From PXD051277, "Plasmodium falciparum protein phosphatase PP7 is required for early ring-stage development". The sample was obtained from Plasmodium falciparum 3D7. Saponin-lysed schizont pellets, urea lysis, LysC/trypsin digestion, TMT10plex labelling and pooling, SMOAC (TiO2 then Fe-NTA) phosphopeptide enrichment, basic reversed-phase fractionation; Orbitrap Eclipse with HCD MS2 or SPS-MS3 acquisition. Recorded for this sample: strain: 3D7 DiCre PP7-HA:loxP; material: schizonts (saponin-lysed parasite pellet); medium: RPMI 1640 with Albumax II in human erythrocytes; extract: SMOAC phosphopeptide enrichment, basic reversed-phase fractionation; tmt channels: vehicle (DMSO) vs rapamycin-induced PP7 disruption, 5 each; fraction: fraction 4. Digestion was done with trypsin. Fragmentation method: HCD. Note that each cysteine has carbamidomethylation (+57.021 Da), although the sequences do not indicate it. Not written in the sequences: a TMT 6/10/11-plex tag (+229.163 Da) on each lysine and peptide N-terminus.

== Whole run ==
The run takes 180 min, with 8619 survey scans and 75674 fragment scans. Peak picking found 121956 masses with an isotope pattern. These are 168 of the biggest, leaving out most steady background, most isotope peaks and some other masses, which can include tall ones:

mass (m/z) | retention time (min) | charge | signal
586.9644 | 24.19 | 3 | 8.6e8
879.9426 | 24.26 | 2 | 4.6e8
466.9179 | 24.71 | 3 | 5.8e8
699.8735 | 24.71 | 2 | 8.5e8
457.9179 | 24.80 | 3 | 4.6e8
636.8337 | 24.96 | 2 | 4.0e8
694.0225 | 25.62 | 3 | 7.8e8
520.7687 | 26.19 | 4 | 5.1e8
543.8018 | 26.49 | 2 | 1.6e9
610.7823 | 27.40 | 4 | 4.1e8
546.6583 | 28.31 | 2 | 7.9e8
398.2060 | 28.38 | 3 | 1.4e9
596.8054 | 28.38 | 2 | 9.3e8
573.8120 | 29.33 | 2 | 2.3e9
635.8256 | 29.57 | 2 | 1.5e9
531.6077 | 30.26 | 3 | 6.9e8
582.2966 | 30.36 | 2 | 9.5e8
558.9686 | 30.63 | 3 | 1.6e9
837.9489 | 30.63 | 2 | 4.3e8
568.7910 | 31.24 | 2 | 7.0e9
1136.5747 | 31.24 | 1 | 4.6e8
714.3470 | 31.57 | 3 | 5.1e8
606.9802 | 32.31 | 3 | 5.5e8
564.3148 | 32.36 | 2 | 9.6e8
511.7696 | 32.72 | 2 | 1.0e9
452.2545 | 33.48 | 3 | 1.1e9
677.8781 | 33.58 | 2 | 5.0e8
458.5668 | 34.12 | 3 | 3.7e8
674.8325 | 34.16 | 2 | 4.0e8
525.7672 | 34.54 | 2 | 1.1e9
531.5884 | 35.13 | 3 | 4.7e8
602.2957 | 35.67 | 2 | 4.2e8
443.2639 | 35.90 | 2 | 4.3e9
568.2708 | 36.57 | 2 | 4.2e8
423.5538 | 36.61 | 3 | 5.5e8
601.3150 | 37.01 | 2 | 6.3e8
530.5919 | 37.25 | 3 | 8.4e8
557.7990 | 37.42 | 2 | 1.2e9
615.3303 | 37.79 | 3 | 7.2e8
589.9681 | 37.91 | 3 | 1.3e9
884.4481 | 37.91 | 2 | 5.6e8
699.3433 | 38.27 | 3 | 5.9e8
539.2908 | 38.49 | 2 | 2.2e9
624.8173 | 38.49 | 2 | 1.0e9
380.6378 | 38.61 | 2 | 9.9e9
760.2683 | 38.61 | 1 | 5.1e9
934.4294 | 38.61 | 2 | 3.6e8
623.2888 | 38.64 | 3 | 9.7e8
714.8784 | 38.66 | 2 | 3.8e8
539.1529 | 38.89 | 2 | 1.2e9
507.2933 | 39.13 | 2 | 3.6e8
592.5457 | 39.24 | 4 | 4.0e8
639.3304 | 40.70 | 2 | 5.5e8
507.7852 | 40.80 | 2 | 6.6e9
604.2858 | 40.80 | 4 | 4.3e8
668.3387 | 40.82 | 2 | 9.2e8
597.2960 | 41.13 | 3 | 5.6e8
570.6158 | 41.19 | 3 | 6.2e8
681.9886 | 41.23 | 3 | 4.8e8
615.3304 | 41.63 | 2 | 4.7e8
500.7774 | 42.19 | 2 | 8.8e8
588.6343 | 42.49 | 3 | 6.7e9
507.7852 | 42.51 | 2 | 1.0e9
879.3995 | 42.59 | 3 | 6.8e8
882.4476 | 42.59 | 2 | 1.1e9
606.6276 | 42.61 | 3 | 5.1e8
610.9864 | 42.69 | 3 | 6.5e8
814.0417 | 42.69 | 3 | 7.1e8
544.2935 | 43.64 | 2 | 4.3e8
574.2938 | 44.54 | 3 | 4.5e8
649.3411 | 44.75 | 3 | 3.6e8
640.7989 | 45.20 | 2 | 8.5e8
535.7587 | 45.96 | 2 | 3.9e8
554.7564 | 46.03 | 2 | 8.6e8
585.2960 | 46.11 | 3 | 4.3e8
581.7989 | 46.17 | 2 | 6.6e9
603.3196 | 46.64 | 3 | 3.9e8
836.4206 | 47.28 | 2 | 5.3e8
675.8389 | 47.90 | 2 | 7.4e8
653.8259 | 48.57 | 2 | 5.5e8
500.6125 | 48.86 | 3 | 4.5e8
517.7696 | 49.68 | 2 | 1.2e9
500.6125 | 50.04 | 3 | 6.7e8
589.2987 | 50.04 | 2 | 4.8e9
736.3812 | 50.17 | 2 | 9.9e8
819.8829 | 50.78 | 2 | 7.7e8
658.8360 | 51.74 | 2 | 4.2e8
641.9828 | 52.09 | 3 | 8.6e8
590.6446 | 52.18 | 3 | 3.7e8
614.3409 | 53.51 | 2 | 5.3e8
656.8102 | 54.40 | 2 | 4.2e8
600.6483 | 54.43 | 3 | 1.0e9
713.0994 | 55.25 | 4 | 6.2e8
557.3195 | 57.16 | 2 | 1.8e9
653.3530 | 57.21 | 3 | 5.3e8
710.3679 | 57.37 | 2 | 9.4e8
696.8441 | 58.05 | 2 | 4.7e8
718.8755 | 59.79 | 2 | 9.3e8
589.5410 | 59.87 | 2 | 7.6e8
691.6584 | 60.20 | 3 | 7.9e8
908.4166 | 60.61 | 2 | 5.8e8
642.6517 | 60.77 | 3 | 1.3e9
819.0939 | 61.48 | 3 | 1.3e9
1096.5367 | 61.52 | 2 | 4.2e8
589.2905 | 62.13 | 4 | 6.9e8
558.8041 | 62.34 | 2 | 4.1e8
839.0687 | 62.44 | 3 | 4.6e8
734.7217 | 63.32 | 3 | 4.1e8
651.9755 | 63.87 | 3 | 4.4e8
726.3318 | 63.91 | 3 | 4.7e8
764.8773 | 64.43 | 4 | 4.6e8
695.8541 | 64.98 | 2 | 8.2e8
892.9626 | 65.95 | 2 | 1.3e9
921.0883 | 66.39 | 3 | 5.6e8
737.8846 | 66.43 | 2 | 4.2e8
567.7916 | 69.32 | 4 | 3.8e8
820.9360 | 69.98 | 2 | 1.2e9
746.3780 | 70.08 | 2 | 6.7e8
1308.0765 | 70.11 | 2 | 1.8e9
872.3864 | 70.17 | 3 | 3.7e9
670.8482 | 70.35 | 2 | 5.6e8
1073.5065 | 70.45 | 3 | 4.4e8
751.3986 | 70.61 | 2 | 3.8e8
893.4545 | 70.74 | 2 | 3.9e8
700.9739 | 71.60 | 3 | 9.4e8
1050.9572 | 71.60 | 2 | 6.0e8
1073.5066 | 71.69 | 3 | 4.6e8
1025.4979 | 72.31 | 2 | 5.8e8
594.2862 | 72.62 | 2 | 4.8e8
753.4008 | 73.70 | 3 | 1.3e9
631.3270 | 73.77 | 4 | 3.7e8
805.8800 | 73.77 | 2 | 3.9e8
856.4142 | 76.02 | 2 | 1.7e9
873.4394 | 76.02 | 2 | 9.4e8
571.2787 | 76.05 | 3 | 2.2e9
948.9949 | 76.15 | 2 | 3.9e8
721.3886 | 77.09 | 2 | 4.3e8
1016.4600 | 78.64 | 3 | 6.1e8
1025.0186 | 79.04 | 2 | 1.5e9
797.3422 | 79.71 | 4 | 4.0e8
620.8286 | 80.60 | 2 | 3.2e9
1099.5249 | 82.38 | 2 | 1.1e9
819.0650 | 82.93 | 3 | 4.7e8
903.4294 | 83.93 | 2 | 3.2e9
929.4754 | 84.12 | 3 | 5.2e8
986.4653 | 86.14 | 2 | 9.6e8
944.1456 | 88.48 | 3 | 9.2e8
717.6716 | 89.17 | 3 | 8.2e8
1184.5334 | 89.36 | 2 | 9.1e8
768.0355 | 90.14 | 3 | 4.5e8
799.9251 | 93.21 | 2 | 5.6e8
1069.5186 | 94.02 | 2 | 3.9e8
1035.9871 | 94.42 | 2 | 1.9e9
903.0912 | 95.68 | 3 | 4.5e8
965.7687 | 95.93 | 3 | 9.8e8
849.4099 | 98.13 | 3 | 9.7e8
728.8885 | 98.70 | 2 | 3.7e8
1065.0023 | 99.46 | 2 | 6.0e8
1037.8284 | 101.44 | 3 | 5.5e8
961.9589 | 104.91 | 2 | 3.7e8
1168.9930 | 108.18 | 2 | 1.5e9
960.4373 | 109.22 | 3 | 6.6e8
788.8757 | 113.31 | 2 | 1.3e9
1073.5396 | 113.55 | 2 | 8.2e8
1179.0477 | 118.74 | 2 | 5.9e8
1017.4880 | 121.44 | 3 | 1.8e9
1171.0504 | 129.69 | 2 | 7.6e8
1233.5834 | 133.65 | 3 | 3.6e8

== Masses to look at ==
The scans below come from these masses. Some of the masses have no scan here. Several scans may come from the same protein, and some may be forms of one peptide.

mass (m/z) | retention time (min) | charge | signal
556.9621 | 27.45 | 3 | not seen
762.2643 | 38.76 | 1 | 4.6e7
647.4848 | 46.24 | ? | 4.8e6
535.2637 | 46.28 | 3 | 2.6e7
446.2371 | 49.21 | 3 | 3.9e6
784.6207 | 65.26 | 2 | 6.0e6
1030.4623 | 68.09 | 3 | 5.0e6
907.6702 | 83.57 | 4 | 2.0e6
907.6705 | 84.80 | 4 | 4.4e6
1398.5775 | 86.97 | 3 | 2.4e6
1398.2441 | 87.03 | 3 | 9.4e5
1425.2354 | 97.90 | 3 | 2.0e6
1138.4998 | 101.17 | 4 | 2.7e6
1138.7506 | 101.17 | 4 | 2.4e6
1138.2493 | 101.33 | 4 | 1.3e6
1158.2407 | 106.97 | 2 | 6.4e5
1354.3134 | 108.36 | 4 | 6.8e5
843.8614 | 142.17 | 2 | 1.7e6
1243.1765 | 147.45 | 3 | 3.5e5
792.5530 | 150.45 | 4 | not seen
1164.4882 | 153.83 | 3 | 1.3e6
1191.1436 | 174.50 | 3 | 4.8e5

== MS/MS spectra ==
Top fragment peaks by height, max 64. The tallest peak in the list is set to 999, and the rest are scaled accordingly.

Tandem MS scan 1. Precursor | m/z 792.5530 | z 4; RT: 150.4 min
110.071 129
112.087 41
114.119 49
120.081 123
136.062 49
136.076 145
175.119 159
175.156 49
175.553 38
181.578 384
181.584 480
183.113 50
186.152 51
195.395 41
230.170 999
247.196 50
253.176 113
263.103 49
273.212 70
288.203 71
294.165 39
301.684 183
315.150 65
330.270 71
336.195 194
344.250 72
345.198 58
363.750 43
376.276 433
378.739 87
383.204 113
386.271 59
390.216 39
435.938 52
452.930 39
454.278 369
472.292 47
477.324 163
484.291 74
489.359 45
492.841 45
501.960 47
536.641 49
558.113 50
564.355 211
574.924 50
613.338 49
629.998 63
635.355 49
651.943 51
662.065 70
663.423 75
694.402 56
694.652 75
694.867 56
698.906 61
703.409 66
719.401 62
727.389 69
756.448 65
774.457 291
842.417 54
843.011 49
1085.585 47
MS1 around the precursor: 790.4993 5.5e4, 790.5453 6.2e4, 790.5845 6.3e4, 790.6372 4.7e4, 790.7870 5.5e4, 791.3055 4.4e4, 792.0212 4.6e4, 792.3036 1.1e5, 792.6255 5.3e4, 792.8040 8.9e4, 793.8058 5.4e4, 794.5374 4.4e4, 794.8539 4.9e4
Fragment assignments: none made
Top hit: no confident match

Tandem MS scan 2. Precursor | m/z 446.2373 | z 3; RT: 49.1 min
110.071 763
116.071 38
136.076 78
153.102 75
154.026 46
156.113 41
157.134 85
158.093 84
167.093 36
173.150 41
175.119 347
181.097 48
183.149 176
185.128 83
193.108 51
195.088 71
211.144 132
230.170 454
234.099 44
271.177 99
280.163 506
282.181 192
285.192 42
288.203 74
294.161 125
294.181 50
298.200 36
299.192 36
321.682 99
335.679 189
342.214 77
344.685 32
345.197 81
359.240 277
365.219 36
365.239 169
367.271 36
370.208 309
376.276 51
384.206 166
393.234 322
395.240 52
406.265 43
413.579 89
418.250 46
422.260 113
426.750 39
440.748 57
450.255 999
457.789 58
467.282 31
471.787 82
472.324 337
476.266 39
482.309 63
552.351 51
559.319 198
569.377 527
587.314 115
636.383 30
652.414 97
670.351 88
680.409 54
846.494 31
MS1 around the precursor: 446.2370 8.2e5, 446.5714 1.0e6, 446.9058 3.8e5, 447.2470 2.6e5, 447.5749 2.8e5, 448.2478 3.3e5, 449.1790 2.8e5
Fragment assignments:
- 450.255: b2
- 110.071: imm H
- 569.377: y5
- 230.170: intact tag
- 175.119: y1
- 472.324: y4
- 393.234: b1
- 359.240: y3
- 559.319: a3
- 282.181: int PLA
- 335.679: b4-H3PO4++
- 183.149: int PL-CO
- 365.239: a1
- 384.206: b5-H3PO4++
- 211.144: int PL
- 294.161: b3++
- 587.314: b3
- 422.260: a2
- 271.177: y2-NH3
- 652.414: y6-H3PO4
- 413.579: precursor-H3PO4+++
- 670.351: b4-H3PO4
- 157.134: int LA-CO
- 158.093: y1-NH3
- 185.128: int LA
- 136.076: imm Y
- 342.214: y3-NH3
- 288.203: y2
- 195.088: int GH
- 440.748: b6-H3PO4++
- 395.240: y7-H3PO4++
- 552.351: y5-NH3
- 285.192: y5++
- 476.266: b7-H3PO4++
- 167.093: int GH-CO
- 846.494: y8-H3PO4
Top hit: YGHT[Phospho]PLAIR
Posterior probability: 0.99
From: DNA helicase (PF3D7_1317100, Q8IEE5)

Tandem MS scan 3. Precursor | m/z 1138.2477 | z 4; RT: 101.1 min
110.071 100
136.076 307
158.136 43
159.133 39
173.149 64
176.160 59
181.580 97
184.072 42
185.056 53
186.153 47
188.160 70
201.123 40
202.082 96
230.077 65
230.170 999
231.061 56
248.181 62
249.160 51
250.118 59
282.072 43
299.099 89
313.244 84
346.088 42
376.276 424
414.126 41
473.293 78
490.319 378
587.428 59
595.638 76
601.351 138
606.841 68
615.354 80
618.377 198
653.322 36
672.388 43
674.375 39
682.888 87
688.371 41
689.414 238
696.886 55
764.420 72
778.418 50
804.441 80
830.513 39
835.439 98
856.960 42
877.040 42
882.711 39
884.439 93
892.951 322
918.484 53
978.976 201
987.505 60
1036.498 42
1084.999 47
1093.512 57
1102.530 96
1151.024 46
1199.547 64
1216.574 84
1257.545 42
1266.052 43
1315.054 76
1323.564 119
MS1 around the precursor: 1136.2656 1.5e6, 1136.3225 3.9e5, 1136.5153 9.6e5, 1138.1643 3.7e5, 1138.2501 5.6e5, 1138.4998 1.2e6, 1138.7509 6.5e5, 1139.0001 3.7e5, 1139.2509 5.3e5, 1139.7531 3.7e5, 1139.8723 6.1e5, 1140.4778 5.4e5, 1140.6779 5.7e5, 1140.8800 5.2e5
Fragment assignments:
- 230.170: intact tag
- 376.276: y1
- 490.319: y2
- 892.951: b10++
- 136.076: imm Y
- 689.414: y4
- 978.976: b12++
- 618.377: y3
- 601.351: y3-NH3
- 1323.564: b18++
- 835.439: b9++
- 1102.530: y8-H3PO4
- 202.082: int SN
- 884.439: b10-NH3++
- 1216.574: y9-H3PO4
- 804.441: y5
- 615.354: b6++
- 473.293: y2-NH3
- 1315.054: b18-NH3++
- 595.638: b10+++
- 606.841: b6-NH3++
- 230.077: int ND
- 987.505: y7-H3PO4
- 587.428: b1
- 1093.512: b14++
- 231.061: int DD
- 696.886: b7++
- 918.484: y6
- 778.418: b8++
- 1084.999: b14-NH3++
- 1151.024: b15++
- 672.388: y4-NH3
- 1266.052: b17++
- 346.088: int DDD
- 184.072: int SN-H2O
- 1257.545: b17-NH3++
- 688.371: b7-NH3++
- 201.123: int IS
- 882.711: b18+++
- 830.513: b3
Top hit: KNERENYYNDGDNDDDDDISNYLNDS[Phospho]NDAQNK
Posterior probability: 0.99
From: DNA helicase (PF3D7_1317100, Q8IEE5)

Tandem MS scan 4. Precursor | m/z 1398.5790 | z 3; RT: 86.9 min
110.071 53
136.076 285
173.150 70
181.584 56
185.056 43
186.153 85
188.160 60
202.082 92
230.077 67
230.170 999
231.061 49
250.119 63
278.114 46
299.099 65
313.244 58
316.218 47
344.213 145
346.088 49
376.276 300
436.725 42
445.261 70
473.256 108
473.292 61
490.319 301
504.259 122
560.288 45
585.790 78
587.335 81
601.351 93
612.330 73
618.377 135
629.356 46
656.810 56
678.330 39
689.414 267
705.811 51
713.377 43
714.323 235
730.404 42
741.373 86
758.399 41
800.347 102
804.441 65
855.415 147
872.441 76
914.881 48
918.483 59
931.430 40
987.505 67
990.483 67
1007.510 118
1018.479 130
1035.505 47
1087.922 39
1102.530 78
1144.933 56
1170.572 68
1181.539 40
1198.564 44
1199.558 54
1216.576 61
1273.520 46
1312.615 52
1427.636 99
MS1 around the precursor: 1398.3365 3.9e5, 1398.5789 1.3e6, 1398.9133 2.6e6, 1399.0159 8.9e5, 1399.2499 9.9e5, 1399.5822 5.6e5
Fragment assignments:
- 230.170: intact tag
- 490.319: y2
- 376.276: y1
- 136.076: imm Y
- 689.414: y4
- 714.323: b9++
- 855.415: b5-NH3
- 344.213: b1
- 618.377: y3
- 1018.479: b6-NH3
- 1007.510: a6
- 473.256: b2
- 800.347: b11++
- 1427.636: b9
- 202.082: int SN
- 741.373: b4-NH3
- 1102.530: y8-H3PO4
- 872.441: b5
- 612.330: b3-NH3
- 445.261: a2
- 1170.572: a7
- 230.077: int ND
- 987.505: y7-H3PO4
- 804.441: y5
- 250.119: int NY-CO
- 1216.576: y9-H3PO4
- 473.292: y2-NH3
- 918.483: y6
- 656.810: b8++
- 1144.933: b17++
- 1199.558: b7 13C
- 1312.615: b8
- 705.811: b9-NH3++
- 346.088: int DDD
- 231.061: int DD
- 914.881: b13++
- 1035.505: b6
- 316.218: a1
- 278.114: int NY
- 629.356: b3
- 1198.564: b7
- 436.725: b5++
- 730.404: a4
- 758.399: b4
- 1181.539: b7-NH3
Top hit: NERENYYNDGDNDDDDDISNYLNDS[Phospho]NDAQNK selected as M+1
Posterior probability: 0.70
Other possibilities: NERENYYNDGDNDDDDDISNY[Phospho]LNDSNDAQNK selected as M+1 [0.15]; NERENYYNDGDNDDDDDISNYLN[Deamidated]DS[Phospho]NDAQNK [0.10]; NERENYYNDGDNDDDDDIS[Phospho]NYLNDSNDAQNK selected as M+1 [0.05]
From: DNA helicase (PF3D7_1317100, Q8IEE5)

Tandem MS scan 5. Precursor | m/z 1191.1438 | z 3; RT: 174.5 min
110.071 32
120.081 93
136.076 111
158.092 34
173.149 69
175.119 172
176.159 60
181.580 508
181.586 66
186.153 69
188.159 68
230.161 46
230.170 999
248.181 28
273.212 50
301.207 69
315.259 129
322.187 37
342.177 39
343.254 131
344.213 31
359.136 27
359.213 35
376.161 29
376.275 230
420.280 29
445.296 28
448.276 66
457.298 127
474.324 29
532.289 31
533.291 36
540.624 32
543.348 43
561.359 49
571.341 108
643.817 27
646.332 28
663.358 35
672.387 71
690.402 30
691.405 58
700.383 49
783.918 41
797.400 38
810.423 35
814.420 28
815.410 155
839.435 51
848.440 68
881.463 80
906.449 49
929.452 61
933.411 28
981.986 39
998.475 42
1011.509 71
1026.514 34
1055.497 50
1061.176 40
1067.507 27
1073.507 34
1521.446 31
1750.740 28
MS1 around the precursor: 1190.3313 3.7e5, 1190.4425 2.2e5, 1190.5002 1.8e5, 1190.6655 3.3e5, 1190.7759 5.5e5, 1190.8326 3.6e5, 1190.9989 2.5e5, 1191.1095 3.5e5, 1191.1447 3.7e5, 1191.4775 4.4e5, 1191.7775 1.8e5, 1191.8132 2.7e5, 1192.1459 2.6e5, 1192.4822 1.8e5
Fragment assignments:
- 230.170: intact tag
- 175.119: y1
- 815.410: b5
- 343.254: b1
- 315.259: a1
- 457.298: b2
- 136.076: imm Y
- 571.341: b3
- 120.081: imm F
- 881.463: y7
- 672.387: a4
- 929.452: b6
- 1055.497: b8-H2O
- 700.383: b4
- 543.348: a3
- 998.475: b7-H2O
- 342.177: int NNL
- 797.400: b5-H2O
- 322.187: y2
- 663.358: y5
- 810.423: y6
- 158.092: y1-NH3
- 1073.507: b8
- 532.289: y4-NH3
- 376.161: int FNN
- 646.332: y5-NH3
Top hit: INNEDNSGY[Phospho]S[Phospho]T[Phospho]DES[Phospho]EKEAFNNLFR
Posterior probability: 0.35
Other possibilities: INNEDNS[Phospho]GYS[Phospho]T[Phospho]DES[Phospho]EKEAFNNLFR [0.20]; INNEDNS[Phospho]GY[Phospho]S[Phospho]TDES[Phospho]EKEAFNNLFR [0.15]; INNEDNS[Phospho]GY[Phospho]S[Phospho]T[Phospho]DESEKEAFNNLFR [0.15]; something else [0.15]
The doubt is over which residue is modified.
From: DNA helicase (PF3D7_0705400, Q8IC16)

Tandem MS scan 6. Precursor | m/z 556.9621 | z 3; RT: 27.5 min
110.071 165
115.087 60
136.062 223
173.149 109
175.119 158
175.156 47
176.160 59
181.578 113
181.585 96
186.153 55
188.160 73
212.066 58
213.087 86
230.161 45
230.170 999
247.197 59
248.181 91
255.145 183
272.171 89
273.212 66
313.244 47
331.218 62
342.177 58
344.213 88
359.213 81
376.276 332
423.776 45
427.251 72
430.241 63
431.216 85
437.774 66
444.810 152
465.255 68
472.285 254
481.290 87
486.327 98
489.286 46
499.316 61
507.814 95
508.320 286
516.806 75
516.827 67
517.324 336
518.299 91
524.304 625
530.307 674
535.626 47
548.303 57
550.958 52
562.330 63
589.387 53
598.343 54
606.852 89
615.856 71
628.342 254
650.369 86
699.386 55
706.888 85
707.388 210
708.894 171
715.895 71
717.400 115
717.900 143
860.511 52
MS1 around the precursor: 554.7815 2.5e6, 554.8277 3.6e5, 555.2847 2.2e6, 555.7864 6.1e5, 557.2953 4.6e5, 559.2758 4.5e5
Fragment assignments:
- 230.170: intact tag
- 524.304: precursor-H3PO4+++
- 472.285: b5-H3PO4++
- 628.342: y6
- 255.145: y2-NH3
- 175.119: y1
- 606.852: b8-H3PO4++
- 272.171: y2
- 650.369: b9-H3PO4++
- 359.213: b1
- 437.774: b4++
- 430.241: y4
- 331.218: a1
- 342.177: y3-NH3
- 550.958: precursor-H2O+++
- 489.286: a3
Top hit: EGTKS[Phospho]PTASPR
Posterior probability: 0.75
Other possibilities: something else [0.25]
From: DNA helicase (PF3D7_1317100, Q8IEE5), if the peptide is right

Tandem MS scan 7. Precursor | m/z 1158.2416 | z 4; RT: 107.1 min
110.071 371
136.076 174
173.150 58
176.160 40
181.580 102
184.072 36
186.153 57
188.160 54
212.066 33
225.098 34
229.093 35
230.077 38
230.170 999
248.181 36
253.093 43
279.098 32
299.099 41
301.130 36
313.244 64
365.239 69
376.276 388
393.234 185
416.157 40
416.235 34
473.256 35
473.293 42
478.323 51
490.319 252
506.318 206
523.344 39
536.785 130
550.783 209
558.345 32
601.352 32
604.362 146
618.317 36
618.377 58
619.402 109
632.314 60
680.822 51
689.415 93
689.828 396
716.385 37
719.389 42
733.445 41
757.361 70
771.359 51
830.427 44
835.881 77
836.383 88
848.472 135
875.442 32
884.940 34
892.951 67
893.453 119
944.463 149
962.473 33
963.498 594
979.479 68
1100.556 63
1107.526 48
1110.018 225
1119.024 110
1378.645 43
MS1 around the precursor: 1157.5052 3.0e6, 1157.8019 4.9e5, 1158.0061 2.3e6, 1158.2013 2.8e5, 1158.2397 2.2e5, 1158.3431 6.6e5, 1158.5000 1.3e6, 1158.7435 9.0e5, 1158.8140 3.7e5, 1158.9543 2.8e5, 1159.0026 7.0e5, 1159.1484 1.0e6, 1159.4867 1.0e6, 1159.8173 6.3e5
Fragment assignments:
- 230.170: intact tag
- 376.276: y1
- 490.319: y2
- 136.076: imm Y
- 893.453: b10++ 13C
- 689.415: y4
- 892.951: b10++
- 618.377: y3
- 473.293: y2-NH3
- 601.352: y3-NH3
Top hit: KNERENYYNDGDNDDDDDIS[Phospho]NYLNDS[Phospho]NDAQNK
Posterior probability: 0.20
Other possibilities: KNERENYYNDGDNDDDDDISNY[Phospho]LNDS[Phospho]NDAQNK [0.20]; KNERENYYNDGDNDDDDDIS[Phospho]NY[Phospho]LNDSNDAQNK [0.10]; something else [0.50]
The doubt is over which residue is modified.
From: DNA helicase (PF3D7_1317100, Q8IEE5), if the peptide is right

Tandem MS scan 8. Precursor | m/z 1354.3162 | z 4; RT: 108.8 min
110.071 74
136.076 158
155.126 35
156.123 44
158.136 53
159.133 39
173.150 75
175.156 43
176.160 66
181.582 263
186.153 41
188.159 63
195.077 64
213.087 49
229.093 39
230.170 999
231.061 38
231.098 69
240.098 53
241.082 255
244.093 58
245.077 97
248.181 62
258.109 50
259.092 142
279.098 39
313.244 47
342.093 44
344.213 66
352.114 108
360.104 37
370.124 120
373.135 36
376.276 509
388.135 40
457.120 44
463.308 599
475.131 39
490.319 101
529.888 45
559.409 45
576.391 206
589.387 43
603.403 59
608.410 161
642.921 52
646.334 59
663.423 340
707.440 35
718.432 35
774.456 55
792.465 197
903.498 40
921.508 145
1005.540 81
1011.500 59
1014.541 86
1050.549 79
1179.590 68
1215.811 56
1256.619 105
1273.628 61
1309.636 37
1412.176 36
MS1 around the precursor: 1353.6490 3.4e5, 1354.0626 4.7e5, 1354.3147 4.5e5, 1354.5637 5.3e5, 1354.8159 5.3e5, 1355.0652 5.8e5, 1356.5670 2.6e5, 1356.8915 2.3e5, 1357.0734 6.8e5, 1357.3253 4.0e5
Fragment assignments: none made
Top hit: not identified

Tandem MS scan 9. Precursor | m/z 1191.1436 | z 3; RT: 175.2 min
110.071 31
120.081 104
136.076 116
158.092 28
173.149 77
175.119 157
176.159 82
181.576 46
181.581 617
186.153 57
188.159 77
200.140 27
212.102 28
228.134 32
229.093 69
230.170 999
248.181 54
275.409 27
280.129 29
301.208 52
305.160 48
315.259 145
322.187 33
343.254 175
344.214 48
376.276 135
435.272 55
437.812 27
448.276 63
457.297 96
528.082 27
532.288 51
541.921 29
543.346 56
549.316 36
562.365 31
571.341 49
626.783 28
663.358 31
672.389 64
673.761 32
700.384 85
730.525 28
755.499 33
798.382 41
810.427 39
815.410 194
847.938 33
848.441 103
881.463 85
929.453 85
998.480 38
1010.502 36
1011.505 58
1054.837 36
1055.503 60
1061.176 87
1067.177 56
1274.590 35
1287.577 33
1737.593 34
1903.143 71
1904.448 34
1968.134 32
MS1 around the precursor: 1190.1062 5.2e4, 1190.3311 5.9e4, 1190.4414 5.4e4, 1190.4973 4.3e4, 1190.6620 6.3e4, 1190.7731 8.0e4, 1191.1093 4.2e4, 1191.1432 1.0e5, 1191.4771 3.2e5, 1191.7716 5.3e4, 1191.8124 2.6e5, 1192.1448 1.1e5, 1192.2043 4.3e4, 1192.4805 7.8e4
Fragment assignments:
- 230.170: intact tag
- 815.410: b5
- 343.254: b1
- 175.119: y1
- 315.259: a1
- 136.076: imm Y
- 120.081: imm F
- 457.297: b2
- 700.384: b4
- 929.453: b6
- 881.463: y7
- 672.389: a4
- 1055.503: b8-H3PO4
- 543.346: a3
- 435.272: y3
- 532.288: y4-NH3
- 571.341: b3
- 305.160: y2-NH3
- 798.382: b5-NH3
- 810.427: y6
- 998.480: b7-H3PO4
- 1010.502: y8
- 549.316: y4
- 847.938: y12-H3PO4++
- 322.187: y2
- 663.358: y5
- 158.092: y1-NH3
Top hit: INNEDNS[Phospho]GYS[Phospho]T[Phospho]DES[Phospho]EKEAFNNLFR
Posterior probability: 0.35
Other possibilities: INNEDNS[Phospho]GY[Phospho]S[Phospho]TDES[Phospho]EKEAFNNLFR [0.35]; INNEDNS[Phospho]GY[Phospho]ST[Phospho]DES[Phospho]EKEAFNNLFR [0.20]; INNEDNSGY[Phospho]S[Phospho]T[Phospho]DES[Phospho]EKEAFNNLFR [0.05]
The doubt is over which residue is modified.
From: DNA helicase (PF3D7_0705400, Q8IC16)

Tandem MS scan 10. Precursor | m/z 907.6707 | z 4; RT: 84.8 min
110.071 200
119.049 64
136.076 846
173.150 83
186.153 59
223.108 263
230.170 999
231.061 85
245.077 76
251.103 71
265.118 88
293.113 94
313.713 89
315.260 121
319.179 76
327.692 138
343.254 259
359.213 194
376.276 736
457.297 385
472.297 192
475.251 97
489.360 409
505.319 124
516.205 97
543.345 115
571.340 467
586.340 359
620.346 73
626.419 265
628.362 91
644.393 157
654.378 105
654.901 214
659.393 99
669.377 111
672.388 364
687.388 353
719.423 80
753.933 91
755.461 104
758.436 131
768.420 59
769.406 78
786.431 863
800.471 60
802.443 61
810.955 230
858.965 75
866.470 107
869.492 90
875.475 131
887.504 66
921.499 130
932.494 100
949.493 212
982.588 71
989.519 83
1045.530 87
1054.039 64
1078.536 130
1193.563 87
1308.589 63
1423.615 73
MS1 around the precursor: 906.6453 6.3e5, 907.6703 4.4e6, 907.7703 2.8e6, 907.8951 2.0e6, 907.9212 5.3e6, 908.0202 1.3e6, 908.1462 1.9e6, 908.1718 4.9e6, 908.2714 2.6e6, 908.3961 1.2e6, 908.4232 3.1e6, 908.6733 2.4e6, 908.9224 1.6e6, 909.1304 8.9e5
Fragment assignments:
- 230.170: intact tag
- 786.431: b5
- 136.076: imm Y
- 376.276: y1
- 571.340: b3
- 489.360: y2
- 457.297: b2
- 672.388: b4
- 626.419: y3
- 343.254: b1
- 810.955: y12-H3PO4++
- 654.901: y9++
- 949.493: b6
- 110.071: imm H
- 644.393: a4
- 758.436: a5
- 875.475: y13-H3PO4++
- 1078.536: b7
- 921.499: a6
- 315.260: a1
- 543.345: a3
- 654.378: b4-H2O
- 755.461: y4
- 932.494: y14-H3PO4++
- 293.113: int YE
- 753.933: y11-H3PO4++
- 313.713: y3++
- 265.118: int YE-CO
- 1193.563: b8
- 231.061: int DD
- 989.519: y15-H3PO4++
- 719.423: y10++
- 769.406: b5-NH3
- 245.077: int ED
- 1423.615: b10
- 982.588: y6
- 1054.039: y16-H3PO4++
- 1308.589: b9
- 768.420: b5-H2O
Top hit: LNNTNYEDDDENNENS[Phospho]EGIRNLEHIK
Posterior probability: 0.99
From: DNA helicase (PF3D7_1317100, Q8IEE5)

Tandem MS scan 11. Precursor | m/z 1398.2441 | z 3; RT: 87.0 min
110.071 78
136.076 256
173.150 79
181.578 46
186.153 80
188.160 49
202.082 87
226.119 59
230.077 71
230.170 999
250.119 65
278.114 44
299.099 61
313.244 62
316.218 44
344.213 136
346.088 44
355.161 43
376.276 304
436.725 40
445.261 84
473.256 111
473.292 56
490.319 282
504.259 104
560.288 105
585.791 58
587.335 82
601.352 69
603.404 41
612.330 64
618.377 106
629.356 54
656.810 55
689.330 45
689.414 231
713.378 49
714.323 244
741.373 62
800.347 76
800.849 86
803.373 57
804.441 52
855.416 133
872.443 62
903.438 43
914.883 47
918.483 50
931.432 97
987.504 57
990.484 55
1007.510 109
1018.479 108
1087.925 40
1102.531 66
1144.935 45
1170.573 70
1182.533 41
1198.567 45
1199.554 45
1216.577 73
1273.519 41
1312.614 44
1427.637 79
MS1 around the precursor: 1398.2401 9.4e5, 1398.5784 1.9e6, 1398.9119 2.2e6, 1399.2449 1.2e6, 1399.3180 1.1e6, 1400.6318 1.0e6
Against scan 3, this peptide measures about 357.25 Da lighter. Recurring here: that scan's y1, y2, y3, y4, y5 and y6. Shifted by that mass, divided by the ion's charge: that scan's b3 to 473.256 (b2 here), b6++ to 436.725 (b5++ here), b9++ to 656.810 (b8++ here), b10++ to 714.323 (b9++ here), b12++ to 800.347 (b11++ here).
Fragment assignments:
- 230.170: intact tag
- 376.276: y1
- 490.319: y2
- 136.076: imm Y
- 714.323: b9++
- 689.414: y4
- 344.213: b1
- 855.416: b5-NH3
- 473.256: b2
- 1018.479: b6-NH3
- 618.377: y3
- 202.082: int SN
- 800.849: b11++ 13C
- 445.261: a2
- 1427.637: b9
- 800.347: b11++
- 1216.577: y9-H3PO4
- 230.077: int ND
- 1170.573: a7
- 1102.531: y8-H3PO4
- 250.119: int NY-CO
- 612.330: b3-NH3
- 741.373: b4-NH3
- 872.443: b5
- 987.504: y7-H3PO4
- 473.292: y2-NH3
- 656.810: b8++
- 629.356: b3
- 804.441: y5
- 918.483: y6
- 914.883: b13++
- 1198.567: b7
- 1144.935: b17++
- 278.114: int NY
- 346.088: int DDD
- 316.218: a1
- 1312.614: b8
- 436.725: b5++
Top hit: NERENYYNDGDNDDDDDISNYLNDS[Phospho]NDAQNK
Posterior probability: 0.70
Other possibilities: NERENYYNDGDNDDDDDISNY[Phospho]LNDSNDAQNK [0.15]; NERENYYNDGDNDDDDDIS[Phospho]NYLNDSNDAQNK [0.10]
The doubt is over which residue is modified.
From: DNA helicase (PF3D7_1317100, Q8IEE5)

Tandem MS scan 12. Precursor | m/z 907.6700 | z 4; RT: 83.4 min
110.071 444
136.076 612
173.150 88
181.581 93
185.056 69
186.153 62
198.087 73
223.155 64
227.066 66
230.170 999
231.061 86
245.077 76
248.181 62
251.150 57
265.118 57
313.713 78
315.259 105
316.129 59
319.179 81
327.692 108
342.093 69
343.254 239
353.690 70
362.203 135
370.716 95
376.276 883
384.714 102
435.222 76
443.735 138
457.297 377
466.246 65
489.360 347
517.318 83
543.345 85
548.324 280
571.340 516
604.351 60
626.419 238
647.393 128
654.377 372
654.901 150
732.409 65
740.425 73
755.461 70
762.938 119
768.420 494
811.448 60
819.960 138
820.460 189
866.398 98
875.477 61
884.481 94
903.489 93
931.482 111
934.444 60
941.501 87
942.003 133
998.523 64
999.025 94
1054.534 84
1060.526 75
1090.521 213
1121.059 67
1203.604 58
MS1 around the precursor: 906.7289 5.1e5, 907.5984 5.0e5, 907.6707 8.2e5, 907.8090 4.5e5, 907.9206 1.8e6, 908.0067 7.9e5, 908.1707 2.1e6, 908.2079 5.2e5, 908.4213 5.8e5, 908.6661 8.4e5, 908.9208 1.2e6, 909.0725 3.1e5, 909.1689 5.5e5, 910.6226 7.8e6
Same precursor as scan 10. A modification may sit on another residue here, which would move the fragments between the two sites. The peaks in common include scan 10's b2, b3, y1, y2, y3, y3++, y4 and y9++.
Fragment assignments:
- 230.170: intact tag
- 376.276: y1
- 136.076: imm Y
- 571.340: b3
- 768.420: b5-H3PO4
- 110.071: imm H
- 457.297: b2
- 654.377: b4-H3PO4
- 489.360: y2
- 343.254: b1
- 626.419: y3
- 820.460: y12++ 13C
- 654.901: y9++
- 819.960: y12++
- 942.003: y14++ 13C
- 762.938: y11++
- 931.482: b6-H3PO4
- 315.259: a1
- 866.398: b5
- 999.025: y15++ 13C
- 884.481: y13++
- 941.501: y14++
- 231.061: int DD
- 543.345: a3
- 1054.534: y16-NH3++
- 313.713: y3++
- 245.077: int ED
- 1060.526: b7-H3PO4
- 755.461: y4
- 227.066: int ED-H2O
- 998.523: y15++
- 223.155: int HI-CO
- 875.477: y13-H2O++
- 811.448: y12-NH3++
- 251.150: int HI
Top hit: LNNT[Phospho]NYEDDDENNENSEGIRNLEHIK
Posterior probability: 0.99
From: DNA helicase (PF3D7_1317100, Q8IEE5)

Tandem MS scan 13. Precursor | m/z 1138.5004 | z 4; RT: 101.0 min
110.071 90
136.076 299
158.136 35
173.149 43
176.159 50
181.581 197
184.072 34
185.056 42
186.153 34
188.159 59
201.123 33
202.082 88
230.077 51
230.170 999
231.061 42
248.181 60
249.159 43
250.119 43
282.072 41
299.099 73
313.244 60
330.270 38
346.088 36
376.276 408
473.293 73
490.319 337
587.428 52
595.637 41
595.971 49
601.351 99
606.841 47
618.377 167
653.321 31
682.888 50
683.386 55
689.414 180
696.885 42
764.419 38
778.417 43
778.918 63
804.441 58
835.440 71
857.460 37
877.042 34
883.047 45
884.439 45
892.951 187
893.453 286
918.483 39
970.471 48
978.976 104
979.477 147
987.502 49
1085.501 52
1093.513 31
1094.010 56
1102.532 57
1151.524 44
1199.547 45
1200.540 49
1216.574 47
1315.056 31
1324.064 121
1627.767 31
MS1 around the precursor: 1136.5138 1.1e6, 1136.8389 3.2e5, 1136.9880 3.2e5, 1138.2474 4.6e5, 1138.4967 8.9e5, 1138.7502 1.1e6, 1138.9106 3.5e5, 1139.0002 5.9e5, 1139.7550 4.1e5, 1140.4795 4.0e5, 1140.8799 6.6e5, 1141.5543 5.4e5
Fragment assignments:
- 230.170: intact tag
- 376.276: y1
- 490.319: y2
- 136.076: imm Y
- 893.453: b10++ 13C
- 892.951: b10++
- 689.414: y4
- 618.377: y3
- 979.477: b12++ 13C
- 978.976: b12++
- 601.351: y3-NH3
- 202.082: int SN
- 473.293: y2-NH3
- 835.440: b9++
- 778.918: b8++ 13C
- 804.441: y5
- 1102.532: y8-H3PO4
- 1094.010: b14++ 13C
- 587.428: b1
- 230.077: int ND
- 595.971: b10+++ 13C
- 987.502: y7-H3PO4
- 970.471: b12-NH3++
- 1216.574: y9-H3PO4
- 606.841: b6-NH3++
- 884.439: b10-NH3++
- 778.417: b8++
- 696.885: b7++
- 231.061: int DD
- 595.637: b10+++
- 918.483: y6
- 346.088: int DDD
- 184.072: int SN-H2O
- 201.123: int IS
- 1315.056: b18-NH3++
- 1093.513: b14++
Top hit: KNERENYYNDGDNDDDDDISNYLNDS[Phospho]NDAQNK selected as M+1
Posterior probability: 0.55
Other possibilities: KNERENYYNDGDN[Deamidated]DDDDDISNYLNDS[Phospho]NDAQNK [0.40]
The extra dalton could be deamidation or an isotope peak.
From: DNA helicase (PF3D7_1317100, Q8IEE5)

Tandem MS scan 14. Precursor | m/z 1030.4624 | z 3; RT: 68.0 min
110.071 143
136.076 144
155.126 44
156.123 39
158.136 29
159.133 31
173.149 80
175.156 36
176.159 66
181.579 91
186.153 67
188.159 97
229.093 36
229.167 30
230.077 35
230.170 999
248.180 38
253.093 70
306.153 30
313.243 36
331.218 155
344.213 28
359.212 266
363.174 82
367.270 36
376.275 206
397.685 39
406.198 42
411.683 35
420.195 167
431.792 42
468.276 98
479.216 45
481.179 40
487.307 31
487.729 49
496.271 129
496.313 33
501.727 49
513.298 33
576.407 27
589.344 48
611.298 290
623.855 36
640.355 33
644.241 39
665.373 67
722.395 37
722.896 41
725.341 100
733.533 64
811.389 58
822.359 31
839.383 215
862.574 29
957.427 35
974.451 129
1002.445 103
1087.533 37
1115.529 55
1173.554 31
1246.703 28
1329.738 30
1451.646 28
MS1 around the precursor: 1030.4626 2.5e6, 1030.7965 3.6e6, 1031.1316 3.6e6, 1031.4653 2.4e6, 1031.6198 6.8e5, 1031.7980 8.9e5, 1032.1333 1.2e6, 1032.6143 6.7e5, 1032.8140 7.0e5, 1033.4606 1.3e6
Fragment assignments:
- 230.170: intact tag
- 611.298: b3
- 359.212: b1
- 839.383: b5
- 376.275: y1
- 420.195: b5++
- 331.218: a1
- 136.076: imm Y
- 110.071: imm H
- 496.271: b2
- 974.451: a6
- 1002.445: b6
- 725.341: b4
- 468.276: a2
- 363.174: b4++
- 253.093: int HD
- 733.533: y2
- 811.389: a5
- 1115.529: b7
- 501.727: b6++
- 589.344: y6++
- 431.792: y3++
- 481.179: int HDNN
- 1087.533: a7
- 623.855: y7-H3PO4++
- 367.270: y2++
- 229.093: int NN
- 230.077: int DN
- 411.683: b5-NH3++
- 496.313: y4++
- 487.307: y4-H2O++
- 822.359: b5-NH3
- 306.153: b3++
- 862.574: y3
- 1246.703: y7-H3PO4
Top hit: EHDNNYLGY[Phospho]DNTS[Phospho]GEEEKK
Posterior probability: 0.70
Other possibilities: EHDNNYLGYDNT[Phospho]S[Phospho]GEEEKK [0.25]
The doubt is over which residue is modified.
From: Uncharacterized protein (PF3D7_0725100, Q8IBK0)

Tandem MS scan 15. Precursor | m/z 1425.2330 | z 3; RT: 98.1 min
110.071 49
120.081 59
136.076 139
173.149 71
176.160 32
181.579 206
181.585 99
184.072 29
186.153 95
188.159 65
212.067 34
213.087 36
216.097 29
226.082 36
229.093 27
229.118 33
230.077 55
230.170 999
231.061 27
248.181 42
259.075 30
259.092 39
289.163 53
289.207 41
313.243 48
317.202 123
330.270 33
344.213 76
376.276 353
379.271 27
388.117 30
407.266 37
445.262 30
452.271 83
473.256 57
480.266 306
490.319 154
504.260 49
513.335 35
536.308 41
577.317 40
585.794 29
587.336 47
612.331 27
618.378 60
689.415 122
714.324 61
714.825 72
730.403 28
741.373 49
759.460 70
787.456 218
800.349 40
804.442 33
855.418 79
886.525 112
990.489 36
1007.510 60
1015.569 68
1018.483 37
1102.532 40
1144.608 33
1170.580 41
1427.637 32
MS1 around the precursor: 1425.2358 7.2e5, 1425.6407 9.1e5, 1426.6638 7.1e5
Fragment assignments:
- 230.170: intact tag
- 376.276: y1
- 490.319: y2
- 136.076: imm Y
- 689.415: y4
- 855.418: b5-NH3
- 344.213: b1
- 714.825: b9++ 13C
- 714.324: b9++
- 618.378: y3
- 473.256: b2
- 741.373: b4-NH3
- 1102.532: y8-H2O
- 800.349: b11++
- 1018.483: b6-NH3
- 804.442: y5
- 1427.637: b9
- 445.262: a2
- 612.331: b3-NH3
Top hit: NERENYYNDGDNDDDDDIS[Phospho]NY[Phospho]LNDSNDAQNK selected as M+1
Posterior probability: 0.35
Other possibilities: NERENYYNDGDNDDDDDIS[Phospho]NYLNDS[Phospho]NDAQNK selected as M+1 [0.20]; NERENYYNDGDNDDDDDIS[Phospho]NYLN[Deamidated]DS[Phospho]NDAQNK [0.15]; NERENYYNDGDNDDDDDISNY[Phospho]LNDS[Phospho]NDAQNK selected as M+1 [0.15]; something else [0.15]
From: DNA helicase (PF3D7_1317100, Q8IEE5)

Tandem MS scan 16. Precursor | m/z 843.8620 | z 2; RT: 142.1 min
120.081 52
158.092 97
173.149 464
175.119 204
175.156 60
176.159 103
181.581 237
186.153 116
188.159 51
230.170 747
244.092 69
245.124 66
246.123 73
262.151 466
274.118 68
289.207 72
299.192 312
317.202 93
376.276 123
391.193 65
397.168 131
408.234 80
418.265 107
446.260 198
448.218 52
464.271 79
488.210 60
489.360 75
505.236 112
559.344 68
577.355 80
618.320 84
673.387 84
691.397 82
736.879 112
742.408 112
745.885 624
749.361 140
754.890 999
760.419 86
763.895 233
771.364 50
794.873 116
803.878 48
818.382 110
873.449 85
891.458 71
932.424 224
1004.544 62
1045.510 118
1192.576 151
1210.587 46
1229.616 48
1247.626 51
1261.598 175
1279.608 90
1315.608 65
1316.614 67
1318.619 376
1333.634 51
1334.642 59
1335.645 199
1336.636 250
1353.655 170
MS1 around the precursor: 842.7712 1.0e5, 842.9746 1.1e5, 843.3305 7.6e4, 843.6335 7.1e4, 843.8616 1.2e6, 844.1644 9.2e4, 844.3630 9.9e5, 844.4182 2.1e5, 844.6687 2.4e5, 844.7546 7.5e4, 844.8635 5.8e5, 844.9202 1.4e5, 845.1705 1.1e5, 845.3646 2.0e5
Fragment assignments:
- 230.170: intact tag
- 262.151: y2
- 932.424: y8-H3PO4
- 175.119: y1
- 446.260: b2-H3PO4
- 1192.576: y10-H3PO4
- 749.361: y6
- 397.168: b1
- 1045.510: y9-H3PO4
- 794.873: precursor-H3PO4++
- 505.236: y4
- 818.382: y7-H3PO4
- 158.092: y1-NH3
- 673.387: b4-H3PO4
- 618.320: y5
- 559.344: b3-H3PO4
- 245.124: y2-NH3
- 391.193: y3
- 488.210: y4-NH3
- 120.081: imm F
- 771.364: b4
Top hit: S[Phospho]FLNS[Phospho]MLNESR
Posterior probability: 0.99
From: DNA helicase (PF3D7_1317100, Q8IEE5)

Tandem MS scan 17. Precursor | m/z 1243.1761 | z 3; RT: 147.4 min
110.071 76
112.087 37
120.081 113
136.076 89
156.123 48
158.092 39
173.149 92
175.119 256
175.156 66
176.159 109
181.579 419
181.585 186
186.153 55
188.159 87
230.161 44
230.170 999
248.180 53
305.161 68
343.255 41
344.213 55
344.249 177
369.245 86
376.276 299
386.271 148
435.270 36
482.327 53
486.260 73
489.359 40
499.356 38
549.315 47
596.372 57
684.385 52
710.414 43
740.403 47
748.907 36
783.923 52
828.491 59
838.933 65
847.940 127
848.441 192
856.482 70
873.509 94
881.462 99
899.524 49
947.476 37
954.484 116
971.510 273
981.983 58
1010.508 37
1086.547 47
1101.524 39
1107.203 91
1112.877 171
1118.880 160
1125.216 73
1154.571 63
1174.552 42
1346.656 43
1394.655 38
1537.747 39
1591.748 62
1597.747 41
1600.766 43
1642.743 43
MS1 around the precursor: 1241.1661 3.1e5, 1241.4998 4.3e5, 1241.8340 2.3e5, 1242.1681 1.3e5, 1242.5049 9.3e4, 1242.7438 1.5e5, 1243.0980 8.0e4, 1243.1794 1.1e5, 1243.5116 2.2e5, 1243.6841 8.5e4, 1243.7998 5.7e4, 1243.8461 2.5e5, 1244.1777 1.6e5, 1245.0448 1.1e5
Fragment assignments:
- 230.170: intact tag
- 971.510: b6
- 175.119: y1
- 848.441: y12-H3PO4++ 13C
- 386.271: b1
- 847.940: y12-H3PO4++
- 954.484: b6-NH3
- 120.081: imm F
- 881.462: y7
- 136.076: imm Y
- 486.260: b6++
- 856.482: b5
- 305.161: y2-NH3
- 1154.571: b8-H3PO4
- 828.491: a5
- 596.372: b3-NH3
- 482.327: b2-NH3
- 684.385: y9++
- 549.315: y4
- 710.414: b4-NH3
- 158.092: y1-NH3
- 499.356: b2
- 1010.508: y8
- 112.087: imm R-NH3
- 748.907: y10++
- 435.270: y3
Top hit: RINNEDNS[Phospho]GY[Phospho]S[Phospho]TDES[Phospho]EKEAFNNLFR
Posterior probability: 0.35
Other possibilities: RINNEDNS[Phospho]GYS[Phospho]T[Phospho]DES[Phospho]EKEAFNNLFR [0.25]; RINNEDNS[Phospho]GY[Phospho]ST[Phospho]DES[Phospho]EKEAFNNLFR [0.20]; RINNEDNSGY[Phospho]S[Phospho]T[Phospho]DES[Phospho]EKEAFNNLFR [0.10]
The doubt is over which residue is modified.
From: DNA helicase (PF3D7_0705400, Q8IC16)

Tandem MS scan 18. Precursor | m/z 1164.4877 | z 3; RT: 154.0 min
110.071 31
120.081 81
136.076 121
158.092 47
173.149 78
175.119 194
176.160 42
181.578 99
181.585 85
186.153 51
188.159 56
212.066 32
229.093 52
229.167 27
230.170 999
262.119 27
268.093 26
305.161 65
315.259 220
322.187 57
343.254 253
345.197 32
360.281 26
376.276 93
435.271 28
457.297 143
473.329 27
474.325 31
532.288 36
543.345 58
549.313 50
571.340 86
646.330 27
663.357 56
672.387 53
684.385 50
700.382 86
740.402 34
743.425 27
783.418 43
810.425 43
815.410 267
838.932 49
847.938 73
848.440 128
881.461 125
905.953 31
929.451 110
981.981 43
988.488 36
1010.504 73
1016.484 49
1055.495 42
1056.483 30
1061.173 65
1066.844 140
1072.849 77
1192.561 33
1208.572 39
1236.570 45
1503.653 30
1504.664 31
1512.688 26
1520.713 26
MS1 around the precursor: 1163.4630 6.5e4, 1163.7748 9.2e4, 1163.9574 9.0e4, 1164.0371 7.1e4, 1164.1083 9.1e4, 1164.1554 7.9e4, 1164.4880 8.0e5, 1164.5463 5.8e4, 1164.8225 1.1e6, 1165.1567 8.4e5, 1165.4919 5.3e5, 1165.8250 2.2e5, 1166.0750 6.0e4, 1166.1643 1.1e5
Fragment assignments:
- 230.170: intact tag
- 815.410: b5
- 343.254: b1
- 315.259: a1
- 175.119: y1
- 457.297: b2
- 848.440: y12-H3PO4++ 13C
- 881.461: y7
- 136.076: imm Y
- 929.451: b6
- 571.340: b3
- 700.382: b4
- 120.081: imm F
- 847.938: y12-H3PO4++
- 1010.504: y8
- 305.161: y2-NH3
- 543.345: a3
- 322.187: y2
- 663.357: y5
- 672.387: a4
- 229.093: int NN
- 549.313: y4
- 684.385: y9++
- 1016.484: b7
- 158.092: y1-NH3
- 1236.570: b9
- 783.418: y11-H3PO4++
- 810.425: y6
- 1055.495: b8-H2O
- 1208.572: a9
- 532.288: y4-NH3
- 988.488: a7
- 1056.483: b8-NH3
- 435.271: y3
- 646.330: y5-NH3
- 262.119: int FN
Top hit: INNEDNSGYS[Phospho]T[Phospho]DES[Phospho]EKEAFNNLFR
Posterior probability: 0.85
Other possibilities: INNEDNSGY[Phospho]S[Phospho]TDES[Phospho]EKEAFNNLFR [0.05]
The doubt is over which residue is modified.
From: DNA helicase (PF3D7_0705400, Q8IC16)

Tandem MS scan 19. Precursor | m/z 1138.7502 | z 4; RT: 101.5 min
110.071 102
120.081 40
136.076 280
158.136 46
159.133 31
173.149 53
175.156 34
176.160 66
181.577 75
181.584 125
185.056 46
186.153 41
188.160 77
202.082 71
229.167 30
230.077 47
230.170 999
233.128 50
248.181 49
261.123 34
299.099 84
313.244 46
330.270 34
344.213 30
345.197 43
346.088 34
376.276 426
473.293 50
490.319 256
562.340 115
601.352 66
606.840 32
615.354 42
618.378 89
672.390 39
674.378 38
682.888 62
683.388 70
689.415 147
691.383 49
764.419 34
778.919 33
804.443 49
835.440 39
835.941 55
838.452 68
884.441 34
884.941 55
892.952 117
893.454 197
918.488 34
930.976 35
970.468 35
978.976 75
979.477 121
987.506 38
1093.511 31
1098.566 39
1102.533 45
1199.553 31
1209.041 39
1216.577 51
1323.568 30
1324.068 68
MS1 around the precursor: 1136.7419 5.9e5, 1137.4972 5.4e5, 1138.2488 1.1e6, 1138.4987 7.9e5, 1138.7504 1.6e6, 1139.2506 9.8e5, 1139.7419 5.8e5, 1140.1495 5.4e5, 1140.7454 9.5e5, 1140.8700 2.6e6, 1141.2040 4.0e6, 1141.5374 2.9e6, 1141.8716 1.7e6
Fragment assignments:
- 230.170: intact tag
- 376.276: y1
- 136.076: imm Y
- 490.319: y2
- 893.454: b10++ 13C
- 689.415: y4
- 979.477: b12++ 13C
- 892.952: b10++
- 618.378: y3
- 978.976: b12++
- 1324.068: b18++ 13C
- 601.352: y3-NH3
- 835.941: b9++ 13C
- 884.941: b10-NH3++ 13C
- 1216.577: y9-H3PO4
- 473.293: y2-NH3
- 804.443: y5
- 1102.533: y8-H3PO4
- 615.354: b6++
- 835.440: b9++
- 672.390: y4-NH3
- 987.506: y7-H3PO4
- 970.468: b12-NH3++
- 918.488: y6
- 346.088: int DDD
- 884.441: b10-NH3++
- 606.840: b6-NH3++
- 1093.511: b14++
- 1323.568: b18++
Top hit: KNERENYYNDGDNDDDDDISNYLNDS[Phospho]NDAQNK selected as M+2
Posterior probability: 0.90
From: DNA helicase (PF3D7_1317100, Q8IEE5)

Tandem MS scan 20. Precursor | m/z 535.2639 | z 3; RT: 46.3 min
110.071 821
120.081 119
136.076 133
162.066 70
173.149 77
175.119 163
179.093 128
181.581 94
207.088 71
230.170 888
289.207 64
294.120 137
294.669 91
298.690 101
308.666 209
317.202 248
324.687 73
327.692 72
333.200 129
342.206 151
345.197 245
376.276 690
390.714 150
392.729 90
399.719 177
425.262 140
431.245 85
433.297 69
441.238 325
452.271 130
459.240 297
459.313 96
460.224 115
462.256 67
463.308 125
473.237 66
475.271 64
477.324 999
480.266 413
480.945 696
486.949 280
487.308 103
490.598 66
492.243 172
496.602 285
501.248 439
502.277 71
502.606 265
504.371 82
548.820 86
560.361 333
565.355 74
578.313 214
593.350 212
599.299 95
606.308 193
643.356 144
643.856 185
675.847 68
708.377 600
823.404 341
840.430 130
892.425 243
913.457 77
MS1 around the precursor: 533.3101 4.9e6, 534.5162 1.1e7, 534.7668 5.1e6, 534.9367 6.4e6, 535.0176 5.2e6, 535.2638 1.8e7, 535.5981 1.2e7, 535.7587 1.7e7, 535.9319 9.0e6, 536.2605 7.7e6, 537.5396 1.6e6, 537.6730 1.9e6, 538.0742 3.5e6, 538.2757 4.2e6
Fragment assignments:
- 477.324: y2
- 230.170: intact tag
- 110.071: imm H
- 376.276: y1
- 708.377: b4
- 480.266: b2
- 823.404: b5
- 502.606: precursor-H3PO4+++
- 317.202: b1
- 892.425: b6-H3PO4
- 593.350: b3
- 399.719: y5-H3PO4++
- 342.206: y4-H3PO4++
- 136.076: imm Y
- 452.271: a2
- 298.690: y3-H2O++
- 459.313: y2-H2O
- 913.457: y6-H3PO4
- 565.355: a3
- 462.256: b2-H2O
- 289.207: a1
Top hit: SYLDDS[Phospho]HTK
Posterior probability: 0.98
From: DNA helicase (PF3D7_0705400, Q8IC16)

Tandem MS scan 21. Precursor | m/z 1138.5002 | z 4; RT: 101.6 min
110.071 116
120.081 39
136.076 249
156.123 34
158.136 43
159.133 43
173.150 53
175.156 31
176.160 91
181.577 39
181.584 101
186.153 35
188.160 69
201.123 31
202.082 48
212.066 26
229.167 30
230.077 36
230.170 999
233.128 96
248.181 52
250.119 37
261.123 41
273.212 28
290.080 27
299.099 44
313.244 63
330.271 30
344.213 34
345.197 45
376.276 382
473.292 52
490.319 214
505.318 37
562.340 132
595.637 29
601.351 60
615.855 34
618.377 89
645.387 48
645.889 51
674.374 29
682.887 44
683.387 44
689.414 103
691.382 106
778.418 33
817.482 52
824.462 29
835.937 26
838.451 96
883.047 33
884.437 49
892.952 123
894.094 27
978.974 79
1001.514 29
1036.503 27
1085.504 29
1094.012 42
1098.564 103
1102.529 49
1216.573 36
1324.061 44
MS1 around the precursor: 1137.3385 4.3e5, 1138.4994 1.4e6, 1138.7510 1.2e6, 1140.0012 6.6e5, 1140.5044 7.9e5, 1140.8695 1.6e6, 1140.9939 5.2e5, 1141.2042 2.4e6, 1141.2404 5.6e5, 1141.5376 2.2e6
Fragment assignments:
- 230.170: intact tag
- 376.276: y1
- 136.076: imm Y
- 490.319: y2
- 892.952: b10++
- 689.414: y4
- 618.377: y3
- 978.974: b12++
- 601.351: y3-NH3
- 473.292: y2-NH3
- 884.437: b10-NH3++
- 1102.529: y8-H3PO4
- 1324.061: b18++
- 1094.012: b14++
- 1216.573: y9-H3PO4
- 778.418: b8++
- 883.047: b18+++
- 595.637: b10+++
Top hit: KNERENYYNDGDN[Deamidated]DDDDDISNYLNDS[Phospho]NDAQNK
Posterior probability: 0.45
Other possibilities: KNERENYYNDGDNDDDDDISNYLNDS[Phospho]NDAQNK selected as M+1 [0.45]; something else [0.10]
The extra dalton could be deamidation or an isotope peak.
From: DNA helicase (PF3D7_1317100, Q8IEE5)

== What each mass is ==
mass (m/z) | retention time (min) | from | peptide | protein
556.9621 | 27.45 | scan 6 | EGTKS[Phospho]PTASPR (uncertain) | DNA helicase (Q8IEE5), if the peptide is right
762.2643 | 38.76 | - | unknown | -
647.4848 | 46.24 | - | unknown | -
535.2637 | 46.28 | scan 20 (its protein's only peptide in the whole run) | SYLDDS[Phospho]HTK | DNA helicase (Q8IC16) (rests on one peptide)
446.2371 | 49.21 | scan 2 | YGHT[Phospho]PLAIR | DNA helicase (Q8IEE5)
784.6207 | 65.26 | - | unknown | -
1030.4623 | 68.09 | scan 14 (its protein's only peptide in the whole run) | EHDNNYLGY[Phospho]DNTS[Phospho]GEEEKK (site uncertain) | Uncharacterized protein (Q8IBK0) (rests on one peptide)
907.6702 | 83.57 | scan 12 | LNNT[Phospho]NYEDDDENNENSEGIRNLEHIK | DNA helicase (Q8IEE5)
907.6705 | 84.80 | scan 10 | LNNTNYEDDDENNENS[Phospho]EGIRNLEHIK | DNA helicase (Q8IEE5)
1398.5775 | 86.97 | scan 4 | NERENYYNDGDNDDDDDISNYLNDS[Phospho]NDAQNK selected as M+1 (modification uncertain) | DNA helicase (Q8IEE5)
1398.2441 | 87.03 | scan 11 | NERENYYNDGDNDDDDDISNYLNDS[Phospho]NDAQNK (site uncertain) | DNA helicase (Q8IEE5)
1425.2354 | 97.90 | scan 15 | NERENYYNDGDNDDDDDIS[Phospho]NY[Phospho]LNDSNDAQNK selected as M+1 (modification uncertain) | DNA helicase (Q8IEE5)
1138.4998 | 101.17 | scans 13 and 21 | KNERENYYNDGDNDDDDDISNYLNDS[Phospho]NDAQNK selected as M+1 (uncertain) | DNA helicase (Q8IEE5)
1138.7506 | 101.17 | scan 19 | KNERENYYNDGDNDDDDDISNYLNDS[Phospho]NDAQNK selected as M+2 | DNA helicase (Q8IEE5)
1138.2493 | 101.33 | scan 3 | KNERENYYNDGDNDDDDDISNYLNDS[Phospho]NDAQNK | DNA helicase (Q8IEE5)
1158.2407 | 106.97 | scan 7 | KNERENYYNDGDNDDDDDIS[Phospho]NYLNDS[Phospho]NDAQNK (only a guess) | DNA helicase (Q8IEE5), if the peptide is right
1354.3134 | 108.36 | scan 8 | unknown | -
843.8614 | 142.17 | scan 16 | S[Phospho]FLNS[Phospho]MLNESR | DNA helicase (Q8IEE5)
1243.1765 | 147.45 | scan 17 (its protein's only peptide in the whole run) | RINNEDNS[Phospho]GY[Phospho]S[Phospho]TDES[Phospho]EKEAFNNLFR (site uncertain) | DNA helicase (Q8IC16) (rests on one peptide)
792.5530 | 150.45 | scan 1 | unknown | -
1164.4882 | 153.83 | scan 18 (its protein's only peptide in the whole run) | INNEDNSGYS[Phospho]T[Phospho]DES[Phospho]EKEAFNNLFR (site uncertain) | DNA helicase (Q8IC16) (rests on one peptide)
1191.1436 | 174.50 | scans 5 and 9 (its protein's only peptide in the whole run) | INNEDNS[Phospho]GYS[Phospho]T[Phospho]DES[Phospho]EKEAFNNLFR (site uncertain) | DNA helicase (Q8IC16) (rests on one peptide)

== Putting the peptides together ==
- Scans 2, 3, 4, 10, 11, 12, 13, 15, 16, 19 and 21: 5 peptides of DNA helicase (PF3D7_1317100, Q8IEE5). These scans cover residues 53-63, 77-85, 187-212 and 763-794 of its 1005 residues. Scans 6 and 7 may belong here too.
- Scans 5, 9, 17, 18 and 20: 3 peptides of DNA helicase (PF3D7_0705400, Q8IC16). These scans cover residues 10-18 and 143-167 of its 821 residues.